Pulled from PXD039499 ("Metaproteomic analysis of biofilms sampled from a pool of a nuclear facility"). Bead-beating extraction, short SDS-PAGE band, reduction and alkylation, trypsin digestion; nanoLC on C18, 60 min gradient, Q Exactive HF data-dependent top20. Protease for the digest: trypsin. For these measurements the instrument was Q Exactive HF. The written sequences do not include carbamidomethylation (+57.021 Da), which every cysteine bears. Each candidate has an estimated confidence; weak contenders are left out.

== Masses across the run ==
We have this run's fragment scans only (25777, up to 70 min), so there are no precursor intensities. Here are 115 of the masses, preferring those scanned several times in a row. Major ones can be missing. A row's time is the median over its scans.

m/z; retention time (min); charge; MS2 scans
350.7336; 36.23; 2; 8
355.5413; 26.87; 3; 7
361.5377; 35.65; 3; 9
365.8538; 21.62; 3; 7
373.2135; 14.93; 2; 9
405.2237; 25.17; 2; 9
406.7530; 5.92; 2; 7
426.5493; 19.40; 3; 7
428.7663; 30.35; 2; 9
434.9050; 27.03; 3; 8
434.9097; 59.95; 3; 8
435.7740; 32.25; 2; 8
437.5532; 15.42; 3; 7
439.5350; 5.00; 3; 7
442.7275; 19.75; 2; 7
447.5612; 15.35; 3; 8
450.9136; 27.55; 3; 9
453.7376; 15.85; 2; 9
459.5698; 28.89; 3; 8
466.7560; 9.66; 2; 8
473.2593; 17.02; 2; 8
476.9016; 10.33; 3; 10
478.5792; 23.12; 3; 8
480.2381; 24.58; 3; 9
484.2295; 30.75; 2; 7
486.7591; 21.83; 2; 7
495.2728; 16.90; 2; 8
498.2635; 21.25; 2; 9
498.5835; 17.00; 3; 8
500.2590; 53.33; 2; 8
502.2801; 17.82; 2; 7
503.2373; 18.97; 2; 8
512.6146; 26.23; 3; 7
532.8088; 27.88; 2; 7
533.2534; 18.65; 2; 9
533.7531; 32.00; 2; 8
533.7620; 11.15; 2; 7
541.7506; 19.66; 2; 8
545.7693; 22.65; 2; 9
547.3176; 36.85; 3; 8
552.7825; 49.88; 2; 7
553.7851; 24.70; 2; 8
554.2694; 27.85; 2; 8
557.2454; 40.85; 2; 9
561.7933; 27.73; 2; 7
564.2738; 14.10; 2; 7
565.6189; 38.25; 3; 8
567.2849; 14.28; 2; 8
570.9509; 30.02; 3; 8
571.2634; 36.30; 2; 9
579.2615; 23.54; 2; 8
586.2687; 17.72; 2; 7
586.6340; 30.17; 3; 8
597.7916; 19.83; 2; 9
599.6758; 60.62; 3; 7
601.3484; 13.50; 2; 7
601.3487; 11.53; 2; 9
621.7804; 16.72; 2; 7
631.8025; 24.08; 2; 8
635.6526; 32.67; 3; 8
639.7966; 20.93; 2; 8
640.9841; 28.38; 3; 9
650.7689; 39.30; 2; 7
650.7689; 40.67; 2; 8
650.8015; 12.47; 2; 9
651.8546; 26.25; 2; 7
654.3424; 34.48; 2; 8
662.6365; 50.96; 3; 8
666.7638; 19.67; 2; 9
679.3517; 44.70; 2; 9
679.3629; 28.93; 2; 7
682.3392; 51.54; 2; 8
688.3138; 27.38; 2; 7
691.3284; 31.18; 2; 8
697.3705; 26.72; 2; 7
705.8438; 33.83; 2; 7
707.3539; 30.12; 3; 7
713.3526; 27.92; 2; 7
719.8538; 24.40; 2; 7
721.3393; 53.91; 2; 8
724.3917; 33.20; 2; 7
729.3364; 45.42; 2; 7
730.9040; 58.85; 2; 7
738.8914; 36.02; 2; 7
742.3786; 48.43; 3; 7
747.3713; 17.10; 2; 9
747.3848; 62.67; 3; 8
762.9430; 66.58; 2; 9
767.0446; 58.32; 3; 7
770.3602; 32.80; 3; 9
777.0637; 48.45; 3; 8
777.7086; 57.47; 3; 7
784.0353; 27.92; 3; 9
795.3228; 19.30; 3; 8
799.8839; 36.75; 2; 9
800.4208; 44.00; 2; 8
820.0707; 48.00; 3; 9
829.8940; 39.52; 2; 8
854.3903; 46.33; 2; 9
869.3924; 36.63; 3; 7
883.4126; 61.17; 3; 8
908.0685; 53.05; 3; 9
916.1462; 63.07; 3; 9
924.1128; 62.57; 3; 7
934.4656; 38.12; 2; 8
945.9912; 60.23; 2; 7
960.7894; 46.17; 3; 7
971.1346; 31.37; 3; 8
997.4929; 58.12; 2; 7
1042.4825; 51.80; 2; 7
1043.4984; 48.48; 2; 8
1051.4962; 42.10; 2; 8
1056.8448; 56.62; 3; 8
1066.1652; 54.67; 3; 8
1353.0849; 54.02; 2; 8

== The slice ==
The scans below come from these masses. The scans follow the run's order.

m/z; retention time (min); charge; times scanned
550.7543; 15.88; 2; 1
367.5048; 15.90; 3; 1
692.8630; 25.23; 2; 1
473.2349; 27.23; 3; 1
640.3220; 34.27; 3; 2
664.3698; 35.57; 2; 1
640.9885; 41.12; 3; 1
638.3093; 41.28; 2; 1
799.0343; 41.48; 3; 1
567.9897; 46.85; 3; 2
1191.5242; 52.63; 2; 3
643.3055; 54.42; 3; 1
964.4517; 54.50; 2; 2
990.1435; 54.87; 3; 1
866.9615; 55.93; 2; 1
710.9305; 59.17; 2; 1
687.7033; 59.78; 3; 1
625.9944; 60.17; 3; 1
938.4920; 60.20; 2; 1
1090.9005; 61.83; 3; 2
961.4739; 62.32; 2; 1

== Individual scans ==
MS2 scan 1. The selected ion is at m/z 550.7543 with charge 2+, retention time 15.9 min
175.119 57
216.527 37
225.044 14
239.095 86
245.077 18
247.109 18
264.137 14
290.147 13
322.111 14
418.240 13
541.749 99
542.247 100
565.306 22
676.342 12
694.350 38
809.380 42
First choice: QYDEFKDR (near certain, 99%)
Marked peaks: y(1) 175.119 | y(2) 290.147 | y(3) 418.240 | y(4) 565.306 | y(5) 694.350 | y(6) 809.380 | y(5)-H2O 676.342 | a(2) 264.137 | p-H2O^2+ 541.749 | p-NH3^2+ 542.247 | internal-DE 245.077

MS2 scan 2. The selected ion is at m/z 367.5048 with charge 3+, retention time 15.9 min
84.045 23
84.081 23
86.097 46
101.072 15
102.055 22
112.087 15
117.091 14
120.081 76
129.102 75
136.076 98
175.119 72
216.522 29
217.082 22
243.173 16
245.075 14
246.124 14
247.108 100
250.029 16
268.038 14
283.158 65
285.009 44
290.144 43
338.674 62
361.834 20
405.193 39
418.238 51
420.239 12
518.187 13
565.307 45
Same neutral mass as scan 1, at another charge and at about the same time. Shared peaks include that scan's y(1), y(2), y(3) and y(4).
First choice: QYDEFKDR (near certain, 99%)
Marked peaks: y(1) 175.119 | y(2) 290.144 | y(3) 418.238 | y(4) 565.307 | y(4)^2+ 283.158 | y(6)^2+ 405.193 | y(5)-H2O^2+ 338.674 | b(4)-H2O 518.187 | a(1) 101.072 | p-NH3^3+ 361.834 | internal-DE-CO 217.082 | internal-DE 245.075 | E-H2O immonium 84.045 | K-NH3 immonium 84.081 | E immonium 102.055 | R-NH3 immonium 112.087 | F immonium 120.081 | Y immonium 136.076

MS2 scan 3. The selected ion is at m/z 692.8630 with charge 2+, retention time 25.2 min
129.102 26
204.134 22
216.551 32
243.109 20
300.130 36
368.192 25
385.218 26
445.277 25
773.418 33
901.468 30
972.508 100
First choice: GGQGIAQAEQLQGK (near certain, 99%)
Marked peaks: y(2) 204.134 | y(4) 445.277 | y(7) 773.418 | y(8) 901.468 | y(9) 972.508 | b(3) 243.109 | b(4) 300.130 | y(1)-H2O 129.102

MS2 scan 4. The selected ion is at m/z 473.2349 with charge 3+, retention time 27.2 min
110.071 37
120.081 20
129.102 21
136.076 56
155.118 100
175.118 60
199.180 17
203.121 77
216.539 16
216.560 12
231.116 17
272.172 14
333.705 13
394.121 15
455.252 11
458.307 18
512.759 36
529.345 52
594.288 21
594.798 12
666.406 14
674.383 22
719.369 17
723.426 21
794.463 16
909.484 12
First choice: VMYDDAGHAAIVR (near certain, 99%)
Marked peaks: y(1) 175.118 | y(4) 458.307 | y(5) 529.345 | y(6) 666.406 | y(6)^2+ 333.705 | y(7) 723.426 | y(8) 794.463 | y(9) 909.484 | y(9)^2+ 455.252 | y(10)^2+ 512.759 | y(11)^2+ 594.288 | b(2) 231.116 | a(2) 203.121 | internal-YDD 394.121 | H immonium 110.071 | Y immonium 136.076

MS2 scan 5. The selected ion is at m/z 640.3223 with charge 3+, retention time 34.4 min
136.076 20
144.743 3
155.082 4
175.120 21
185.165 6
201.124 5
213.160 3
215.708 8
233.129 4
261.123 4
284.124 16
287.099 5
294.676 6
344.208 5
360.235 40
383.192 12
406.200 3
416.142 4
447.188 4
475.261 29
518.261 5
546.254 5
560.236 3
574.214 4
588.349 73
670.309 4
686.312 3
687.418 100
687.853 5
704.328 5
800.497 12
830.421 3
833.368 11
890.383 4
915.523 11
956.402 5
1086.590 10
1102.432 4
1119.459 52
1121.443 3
First choice: YPGEVSAEGNDIVIDGKR (near certain, 99%)
Marked peaks: y(1) 175.120 | y(3) 360.235 | y(4) 475.261 | y(5) 588.349 | y(5)^2+ 294.676 | y(6) 687.418 | y(6)^2+ 344.208 | y(7) 800.497 | y(8) 915.523 | y(10) 1086.590 | b(2) 261.123 | b(4) 447.188 | b(5) 546.254 | b(7) 704.328 | b(8) 833.368 | b(9) 890.383 | b(11) 1119.459 | b(7)-H2O 686.312 | b(11)-NH3 1102.432 | a(2) 233.129 | a(5) 518.261 | internal-PG 155.082 | internal-IV-CO 185.165 | internal-IV 213.160 | internal-PGE 284.124 | internal-GND 287.099 | internal-PGEV 383.192 | internal-EGND 416.142 | Y immonium 136.076

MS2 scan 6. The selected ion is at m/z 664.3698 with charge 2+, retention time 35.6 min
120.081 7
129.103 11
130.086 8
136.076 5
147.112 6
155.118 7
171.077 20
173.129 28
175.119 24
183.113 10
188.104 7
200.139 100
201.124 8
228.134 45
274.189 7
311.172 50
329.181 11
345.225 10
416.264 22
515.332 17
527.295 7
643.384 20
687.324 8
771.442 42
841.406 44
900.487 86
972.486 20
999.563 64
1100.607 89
First choice: NLTVEQQVAAVR (near certain, 99%)
Marked peaks: y(1) 175.119 | y(2) 274.189 | y(3) 345.225 | y(4) 416.264 | y(5) 515.332 | y(6) 643.384 | y(7) 771.442 | y(8) 900.487 | y(9) 999.563 | y(10) 1100.607 | b(2) 228.134 | b(3) 329.181 | b(3)-H2O 311.172 | a(2) 200.139 | internal-TV-CO 173.129 | internal-TV-H2O 183.113 | internal-TV 201.124

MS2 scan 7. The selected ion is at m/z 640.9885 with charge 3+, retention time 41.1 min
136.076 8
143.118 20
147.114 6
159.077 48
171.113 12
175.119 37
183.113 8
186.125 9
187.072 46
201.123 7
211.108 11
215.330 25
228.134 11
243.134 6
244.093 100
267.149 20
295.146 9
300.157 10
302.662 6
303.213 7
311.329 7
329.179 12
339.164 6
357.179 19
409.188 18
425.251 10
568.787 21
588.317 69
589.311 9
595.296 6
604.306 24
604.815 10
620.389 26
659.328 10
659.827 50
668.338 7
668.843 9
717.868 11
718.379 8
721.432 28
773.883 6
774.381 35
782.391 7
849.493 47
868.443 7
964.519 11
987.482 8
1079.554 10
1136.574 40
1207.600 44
First choice: DAGLEVQAGDDGATGFIKR picked at isotope +1 (near certain, 99%)
Marked peaks: y(1) 175.119 | y(2) 303.213 | y(5) 620.389 | y(6) 721.432 | y(8) 849.493 | y(8)^2+ 425.251 | y(9) 964.519 | y(10) 1079.554 | y(11) 1136.574 | y(11)^2+ 568.787 | y(12) 1207.600 | y(12)^2+ 604.306 | y(13)^2+ 668.338 | y(14)^2+ 717.868 | y(15)^2+ 782.391 | b(2) 187.072 | b(3) 244.093 | b(4) 357.179 | y(12)-H2O^2+ 595.296 | y(13)-H2O^2+ 659.328 | y(13)-NH3^2+ 659.827 | y(15)-NH3^2+ 773.883 | b(4)-H2O 339.164 | a(2) 159.077 | a(4) 329.179 | internal-GL-CO 143.118 | internal-GL 171.113 | internal-VQ 228.134 | internal-LE 243.134 | internal-GLE 300.157 | y(13)^2+ 13C 668.843 | y(15)-NH3^2+ 13C 774.381

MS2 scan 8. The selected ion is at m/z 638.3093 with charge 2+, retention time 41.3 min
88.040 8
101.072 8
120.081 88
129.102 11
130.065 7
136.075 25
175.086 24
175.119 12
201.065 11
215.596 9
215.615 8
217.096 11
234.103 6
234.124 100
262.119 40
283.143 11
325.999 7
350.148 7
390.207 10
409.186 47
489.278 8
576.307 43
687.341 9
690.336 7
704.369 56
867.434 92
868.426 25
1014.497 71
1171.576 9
First choice: NFFYQSVTNR (near certain, 99%)
Marked peaks: y(1) 175.119 | y(3) 390.207 | y(4) 489.278 | y(5) 576.307 | y(6) 704.369 | y(7) 867.434 | y(8) 1014.497 | b(2) 262.119 | b(3) 409.186 | y(6)-NH3 687.341 | a(2) 234.124 | Q immonium 101.072 | F immonium 120.081 | Y immonium 136.075

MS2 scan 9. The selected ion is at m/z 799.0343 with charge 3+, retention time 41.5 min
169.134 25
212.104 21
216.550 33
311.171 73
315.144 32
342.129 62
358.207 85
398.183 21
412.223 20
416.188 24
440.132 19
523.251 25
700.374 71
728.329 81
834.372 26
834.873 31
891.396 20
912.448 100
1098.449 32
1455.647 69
First choice: QWTPVNPDPEDMAPDARDPNK picked at isotope +2 (very likely, 90%)
Marked peaks: y(3) 358.207 | y(6) 700.374 | y(8) 912.448 | y(13) 1455.647 | y(13)^2+ 728.329 | y(15)^2+ 834.372 | y(16)^2+ 891.396 | b(2) 315.144 | b(3) 416.188 | b(3)-H2O 398.183 | internal-NP 212.104 | internal-PVN 311.171 | internal-DPE 342.129 | internal-PVNPD 523.251 | y(15)^2+ 13C 834.873

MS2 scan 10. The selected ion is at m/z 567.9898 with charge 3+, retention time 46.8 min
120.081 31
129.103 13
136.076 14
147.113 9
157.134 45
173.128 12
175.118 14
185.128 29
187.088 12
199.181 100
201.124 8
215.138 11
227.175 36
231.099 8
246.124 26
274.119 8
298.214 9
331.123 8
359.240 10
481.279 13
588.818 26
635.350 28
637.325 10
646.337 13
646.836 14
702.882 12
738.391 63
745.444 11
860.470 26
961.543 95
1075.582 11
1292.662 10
First choice: IIAIDTNPSK[+14.0157]FELAR (very likely, 85%)
Marked peaks: y(1) 175.118 | y(3) 359.240 | y(5) 635.350 | y(8) 961.543 | y(8)^2+ 481.279 | y(9) 1075.582 | y(10)^2+ 588.818 | y(11)^2+ 646.337 | y(12)^2+ 702.882 | y(13)^2+ 738.391 | b(2) 227.175 | b(3) 298.214 | y(11)-H2O^2+ 637.325 | a(2) 199.181 | internal-IA-CO 157.134 | internal-IA 185.128 | internal-DTN 331.123 | F immonium 120.081 | y(11)^2+ 13C 646.836

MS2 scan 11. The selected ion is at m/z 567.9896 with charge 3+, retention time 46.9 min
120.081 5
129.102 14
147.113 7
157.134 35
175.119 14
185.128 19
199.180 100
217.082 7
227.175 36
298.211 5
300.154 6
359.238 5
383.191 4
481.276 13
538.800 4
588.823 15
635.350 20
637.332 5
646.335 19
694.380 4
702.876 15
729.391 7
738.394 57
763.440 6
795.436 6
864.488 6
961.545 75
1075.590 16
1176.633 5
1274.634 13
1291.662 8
The same precursor as scan 10 and at about the same time. The peaks in common include that scan's y(5), y(8), y(8)^2+, y(9), y(10)^2+, y(11)^2+, y(12)^2+ and y(13)^2+.
First choice: IIAIDTNPSK[+14.0157]FELAR (likely, 75%)
Marked peaks: y(1) 175.119 | y(3) 359.238 | y(5) 635.350 | y(7) 864.488 | y(8) 961.545 | y(8)^2+ 481.276 | y(9) 1075.590 | y(10) 1176.633 | y(10)^2+ 588.823 | y(11) 1291.662 | y(11)^2+ 646.335 | y(12)^2+ 702.876 | y(13)^2+ 738.394 | b(2) 227.175 | b(3) 298.211 | y(11)-NH3 1274.634 | y(11)-H2O^2+ 637.332 | y(13)-H2O^2+ 729.391 | a(2) 199.180 | internal-IA-CO 157.134 | internal-IA 185.128 | internal-DT 217.082 | internal-AID 300.154 | F immonium 120.081

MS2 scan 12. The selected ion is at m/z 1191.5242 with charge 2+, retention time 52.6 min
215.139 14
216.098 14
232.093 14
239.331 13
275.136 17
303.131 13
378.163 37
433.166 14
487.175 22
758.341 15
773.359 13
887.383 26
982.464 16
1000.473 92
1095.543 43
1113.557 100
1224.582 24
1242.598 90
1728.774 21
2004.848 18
First choice: no reliable match

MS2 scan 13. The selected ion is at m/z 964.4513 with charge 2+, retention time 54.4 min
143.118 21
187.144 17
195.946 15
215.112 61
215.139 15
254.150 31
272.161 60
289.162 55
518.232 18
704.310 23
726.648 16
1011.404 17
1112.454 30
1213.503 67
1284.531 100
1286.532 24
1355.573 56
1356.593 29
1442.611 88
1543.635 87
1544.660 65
First choice: GITITSAATTCFWNDNR (near certain, 99%)
Marked peaks: y(2) 289.162 | y(4) 518.232 | y(5) 704.310 | y(7) 1011.404 | y(8) 1112.454 | y(9) 1213.503 | y(10) 1284.531 | y(11) 1355.573 | y(12) 1442.611 | y(13) 1543.635 | b(3) 272.161 | b(3)-H2O 254.150 | a(2) 143.118 | internal-IT-CO 187.144 | internal-IT 215.139

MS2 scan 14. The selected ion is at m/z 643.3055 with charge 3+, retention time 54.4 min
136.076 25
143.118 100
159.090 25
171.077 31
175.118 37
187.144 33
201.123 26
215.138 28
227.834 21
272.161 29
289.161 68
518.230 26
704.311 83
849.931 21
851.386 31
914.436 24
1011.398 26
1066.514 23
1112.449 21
Same neutral mass as scan 13, at another charge and at about the same time. Recurring here: scan 13's b(3), y(2), y(4), y(5), y(7) and y(8).
First choice: GITITSAATTCFWNDNR (near certain, 99%)
Marked peaks: y(1) 175.118 | y(2) 289.161 | y(4) 518.230 | y(5) 704.311 | y(6) 851.386 | y(7) 1011.398 | y(8) 1112.449 | b(3) 272.161 | a(2) 143.118 | internal-IT-CO 187.144 | internal-IT 215.138 | W immonium 159.090

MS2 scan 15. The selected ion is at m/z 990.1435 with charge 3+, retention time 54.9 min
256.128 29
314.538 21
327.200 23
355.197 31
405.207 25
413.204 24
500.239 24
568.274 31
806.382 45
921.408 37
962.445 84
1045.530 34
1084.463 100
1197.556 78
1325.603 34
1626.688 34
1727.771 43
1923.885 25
First choice: TPGVYAAAVSGAPVTDWQLYDTHYTER (very likely, 90%)
Marked peaks: y(3) 405.207 | y(4) 568.274 | y(6) 806.382 | y(7) 921.408 | y(8) 1084.463 | y(9) 1197.556 | y(10) 1325.603 | y(12) 1626.688 | y(13) 1727.771 | y(15) 1923.885 | y(15)^2+ 962.445 | b(3) 256.128 | b(4) 355.197 | b(12) 1045.530 | a(4) 327.200 | internal-PVTD 413.204

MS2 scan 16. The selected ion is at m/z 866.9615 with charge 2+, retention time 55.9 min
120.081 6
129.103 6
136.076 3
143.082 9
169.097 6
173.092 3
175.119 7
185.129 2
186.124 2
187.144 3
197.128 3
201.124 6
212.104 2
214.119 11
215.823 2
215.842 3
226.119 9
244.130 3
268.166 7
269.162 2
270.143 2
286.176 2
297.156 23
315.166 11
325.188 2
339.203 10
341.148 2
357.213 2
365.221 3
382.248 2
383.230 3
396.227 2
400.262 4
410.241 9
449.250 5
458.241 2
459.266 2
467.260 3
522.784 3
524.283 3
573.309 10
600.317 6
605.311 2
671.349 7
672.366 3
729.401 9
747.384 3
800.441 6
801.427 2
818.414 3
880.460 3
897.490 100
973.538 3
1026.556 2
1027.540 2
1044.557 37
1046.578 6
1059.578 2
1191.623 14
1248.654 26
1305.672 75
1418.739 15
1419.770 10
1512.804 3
First choice: AAATLGGFFPAGVNGNLR (near certain, 99%)
Marked peaks: y(1) 175.119 | y(4) 459.266 | y(5) 573.309 | y(7) 729.401 | y(8) 800.441 | y(9) 897.490 | y(9)^2+ 449.250 | y(10) 1044.557 | y(10)^2+ 522.784 | y(11) 1191.623 | y(12) 1248.654 | y(13) 1305.672 | y(14) 1418.739 | b(2) 143.082 | b(3) 214.119 | b(4) 315.166 | y(9)-NH3 880.460 | y(10)-NH3 1027.540 | b(4)-H2O 297.156 | b(5)-H2O 410.241 | b(6)-H2O 467.260 | b(7)-H2O 524.283 | b(8)-H2O 671.349 | b(9)-H2O 818.414 | a(3) 186.124 | internal-PA 169.097 | internal-AT 173.092 | internal-PAG 226.119 | internal-AAT 244.130 | internal-ATL-H2O 268.166 | internal-ATL 286.176 | internal-PAGV 325.188 | internal-AATL 357.213 | F immonium 120.081

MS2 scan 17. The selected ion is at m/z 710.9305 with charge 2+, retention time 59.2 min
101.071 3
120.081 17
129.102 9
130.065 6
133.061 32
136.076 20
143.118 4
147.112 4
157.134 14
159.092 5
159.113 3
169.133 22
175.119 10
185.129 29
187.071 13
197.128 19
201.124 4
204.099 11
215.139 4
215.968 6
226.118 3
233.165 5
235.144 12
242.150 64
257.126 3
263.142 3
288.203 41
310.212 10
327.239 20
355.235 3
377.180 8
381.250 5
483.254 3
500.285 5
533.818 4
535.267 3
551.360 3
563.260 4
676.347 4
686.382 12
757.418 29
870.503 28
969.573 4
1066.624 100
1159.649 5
First choice: ALGLPVLASVPDLR (near certain, 99%)
Marked peaks: y(1) 175.119 | y(2) 288.203 | y(4) 500.285 | y(6) 686.382 | y(7) 757.418 | y(8) 870.503 | y(9) 969.573 | y(10) 1066.624 | y(10)^2+ 533.818 | b(2) 185.129 | b(3) 242.150 | b(4) 355.235 | b(6) 551.360 | y(4)-NH3 483.254 | a(2) 157.134 | a(4) 327.239 | internal-PV-CO 169.133 | internal-PV 197.128 | internal-LPV 310.212 | internal-LGLP 381.250

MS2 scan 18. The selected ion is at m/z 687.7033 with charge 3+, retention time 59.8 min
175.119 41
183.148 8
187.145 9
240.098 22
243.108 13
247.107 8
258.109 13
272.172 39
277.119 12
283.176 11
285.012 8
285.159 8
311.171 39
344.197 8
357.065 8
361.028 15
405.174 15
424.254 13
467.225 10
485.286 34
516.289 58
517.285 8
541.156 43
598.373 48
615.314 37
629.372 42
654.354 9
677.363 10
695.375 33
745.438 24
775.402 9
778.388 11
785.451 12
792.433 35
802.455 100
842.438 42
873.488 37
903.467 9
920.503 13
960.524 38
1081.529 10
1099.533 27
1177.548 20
First choice: LTFPGGVLVGCSAGFLNVPR (near certain, 99%)
Marked peaks: y(1) 175.119 | y(2) 272.172 | y(4) 485.286 | y(5) 598.373 | y(6) 745.438 | y(7) 802.455 | y(8) 873.488 | y(9) 960.524 | y(13)^2+ 695.375 | b(5) 516.289 | b(8) 785.451 | b(3)-H2O 344.197 | b(7)-H2O 654.354 | a(2) 187.145 | internal-NVP 311.171 | internal-LNVP 424.254

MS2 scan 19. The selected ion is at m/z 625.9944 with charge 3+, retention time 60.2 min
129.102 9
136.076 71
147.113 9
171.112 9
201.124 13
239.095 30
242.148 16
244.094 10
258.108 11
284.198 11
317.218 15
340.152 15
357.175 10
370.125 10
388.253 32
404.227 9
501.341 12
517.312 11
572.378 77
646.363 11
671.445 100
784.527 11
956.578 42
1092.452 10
First choice: EDIQEAYAGDIVALAGLK (very likely, 90%)
Marked peaks: y(1) 147.113 | y(3) 317.218 | y(4) 388.253 | y(5) 501.341 | y(6) 572.378 | y(7) 671.445 | y(8) 784.527 | y(10) 956.578 | b(10) 1092.452 | y(1)-H2O 129.102 | b(3)-H2O 340.152 | internal-VA 171.112 | internal-IQ 242.148 | internal-AGD 244.094 | internal-QE 258.108 | internal-IVA 284.198 | internal-DIQ 357.175 | Y immonium 136.076

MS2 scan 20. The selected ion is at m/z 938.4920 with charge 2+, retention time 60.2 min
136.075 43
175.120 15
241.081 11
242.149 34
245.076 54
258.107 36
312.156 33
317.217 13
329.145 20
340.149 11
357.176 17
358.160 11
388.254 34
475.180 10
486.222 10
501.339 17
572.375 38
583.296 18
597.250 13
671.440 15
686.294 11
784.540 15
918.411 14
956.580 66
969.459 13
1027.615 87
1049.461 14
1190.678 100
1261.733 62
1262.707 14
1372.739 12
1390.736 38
The same neutral mass as scan 19, in a different charge state and at about the same time. The peaks in common include that scan's y(3), y(4), y(5), y(6), y(7), y(8) and y(10).
First choice: EDIQEAYAGDIVALAGLK (near certain, 99%)
Marked peaks: y(3) 317.217 | y(4) 388.254 | y(5) 501.339 | y(6) 572.375 | y(7) 671.440 | y(8) 784.540 | y(10) 956.580 | y(11) 1027.615 | y(12) 1190.678 | y(13) 1261.733 | y(14) 1390.736 | b(2) 245.076 | b(3) 358.160 | b(4) 486.222 | b(6) 686.294 | y(14)-H2O 1372.739 | b(3)-H2O 340.149 | b(5)-H2O 597.250 | internal-IQ 242.149 | internal-QE 258.107 | internal-QEA 329.145 | internal-DIQ 357.176 | Y immonium 136.075

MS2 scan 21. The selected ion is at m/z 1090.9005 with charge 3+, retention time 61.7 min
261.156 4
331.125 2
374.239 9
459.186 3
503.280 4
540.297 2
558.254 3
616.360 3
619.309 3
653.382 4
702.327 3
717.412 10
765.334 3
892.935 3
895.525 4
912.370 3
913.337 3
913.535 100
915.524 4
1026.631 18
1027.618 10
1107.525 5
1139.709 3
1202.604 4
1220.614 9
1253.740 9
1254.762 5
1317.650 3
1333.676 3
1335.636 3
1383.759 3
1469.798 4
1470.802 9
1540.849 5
First choice: IAFTGETTTGQLIM[+15.9949]SYASENLIPVTLELGGK (near certain, 99%)
Marked peaks: y(3) 261.156 | y(4) 374.239 | y(5) 503.280 | y(6) 616.360 | y(7) 717.412 | y(9) 913.535 | y(10) 1026.631 | y(11) 1139.709 | y(12) 1253.740 | y(14) 1469.798 | y(15) 1540.849 | b(6) 619.309 | b(11) 1107.525 | b(12) 1220.614 | b(13) 1333.676 | y(9)-H2O 895.525 | b(12)-H2O 1202.604 | internal-SEN 331.125 | internal-PVTLE 540.297 | internal-PVTLEL 653.382

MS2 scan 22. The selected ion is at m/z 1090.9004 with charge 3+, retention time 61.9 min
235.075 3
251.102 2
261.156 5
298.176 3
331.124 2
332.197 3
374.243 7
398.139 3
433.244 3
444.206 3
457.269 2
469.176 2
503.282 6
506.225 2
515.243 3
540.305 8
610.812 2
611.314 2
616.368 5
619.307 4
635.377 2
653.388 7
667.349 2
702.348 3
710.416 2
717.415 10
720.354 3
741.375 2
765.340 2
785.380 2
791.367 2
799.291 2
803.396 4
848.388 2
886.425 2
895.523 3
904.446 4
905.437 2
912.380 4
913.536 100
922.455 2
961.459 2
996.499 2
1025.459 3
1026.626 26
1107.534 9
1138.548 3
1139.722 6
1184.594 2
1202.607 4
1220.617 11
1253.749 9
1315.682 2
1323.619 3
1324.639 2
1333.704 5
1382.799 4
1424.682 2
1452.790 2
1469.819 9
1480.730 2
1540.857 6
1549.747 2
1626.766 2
Same precursor as scan 21 and at about the same time. The peaks in common include that scan's y(5), y(6), y(7), y(9), y(10), y(12), y(14) and y(15).
First choice: IAFTGETTTGQLIM[+15.9949]SYASENLIPVTLELGGK (near certain, 99%)
Marked peaks: y(3) 261.156 | y(4) 374.243 | y(5) 503.282 | y(6) 616.368 | y(7) 717.415 | y(9) 913.536 | y(9)^2+ 457.269 | y(10) 1026.626 | y(12) 1253.749 | y(13) 1382.799 | y(14) 1469.819 | y(15) 1540.857 | b(3) 332.197 | b(4) 433.244 | b(6) 619.307 | b(7) 720.354 | b(9) 922.455 | b(11) 1107.534 | b(12) 1220.617 | b(13) 1333.704 | b(14) 1480.730 | y(9)-H2O 895.523 | y(14)-NH3 1452.790 | b(7)-H2O 702.348 | b(8)-H2O 803.396 | b(9)-H2O 904.446 | b(10)-H2O 961.459 | b(12)-H2O 1202.607 | b(13)-H2O 1315.682 | b(15)-H2O 1549.747 | internal-M[+15.9949]S 235.075 | internal-SY 251.102 | internal-PVT 298.176 | internal-SEN 331.124 | internal-M[+15.9949]SY 398.139 | internal-SENL 444.206 | internal-M[+15.9949]SYA 469.176 | internal-PVTLE 540.305 | internal-PVTLEL 653.388

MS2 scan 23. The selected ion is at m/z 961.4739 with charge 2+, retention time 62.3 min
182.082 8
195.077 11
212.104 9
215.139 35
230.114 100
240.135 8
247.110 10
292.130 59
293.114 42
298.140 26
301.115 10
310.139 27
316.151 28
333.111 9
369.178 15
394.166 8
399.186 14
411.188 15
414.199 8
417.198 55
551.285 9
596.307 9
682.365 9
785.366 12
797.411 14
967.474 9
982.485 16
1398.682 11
First choice: SDITPEAASILDNAITQY (very likely, 90%)
Marked peaks: y(1) 182.082 | y(2) 310.139 | y(3) 411.188 | b(3) 316.151 | b(4) 417.198 | b(8) 785.366 | b(14) 1398.682 | y(2)-H2O 292.130 | y(2)-NH3 293.114 | y(3)-NH3 394.166 | b(3)-H2O 298.140 | b(4)-H2O 399.186 | b(10)-H2O 967.474 | internal-TQ-H2O 212.104 | internal-IT 215.139 | internal-TQ 230.114 | internal-DNA 301.115 | internal-PEAA 369.178 | internal-LDNA 414.199

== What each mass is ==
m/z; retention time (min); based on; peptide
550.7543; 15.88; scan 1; QYDEFKDR
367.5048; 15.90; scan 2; QYDEFKDR
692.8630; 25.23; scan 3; GGQGIAQAEQLQGK
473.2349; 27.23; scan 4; VMYDDAGHAAIVR
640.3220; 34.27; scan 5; YPGEVSAEGNDIVIDGKR
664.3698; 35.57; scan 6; NLTVEQQVAAVR
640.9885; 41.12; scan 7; DAGLEVQAGDDGATGFIKR picked at isotope +1
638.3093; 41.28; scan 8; NFFYQSVTNR
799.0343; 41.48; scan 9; QWTPVNPDPEDMAPDARDPNK picked at isotope +2
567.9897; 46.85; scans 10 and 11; IIAIDTNPSK[+14.0157]FELAR
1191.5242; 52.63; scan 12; unknown
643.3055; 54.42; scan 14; GITITSAATTCFWNDNR
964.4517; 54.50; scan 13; GITITSAATTCFWNDNR
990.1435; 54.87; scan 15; TPGVYAAAVSGAPVTDWQLYDTHYTER
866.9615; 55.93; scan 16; AAATLGGFFPAGVNGNLR
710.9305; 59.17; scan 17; ALGLPVLASVPDLR
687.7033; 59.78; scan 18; LTFPGGVLVGCSAGFLNVPR
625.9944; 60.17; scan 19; EDIQEAYAGDIVALAGLK
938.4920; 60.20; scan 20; EDIQEAYAGDIVALAGLK
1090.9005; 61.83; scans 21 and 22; IAFTGETTTGQLIM[+15.9949]SYASENLIPVTLELGGK
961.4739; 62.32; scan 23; SDITPEAASILDNAITQY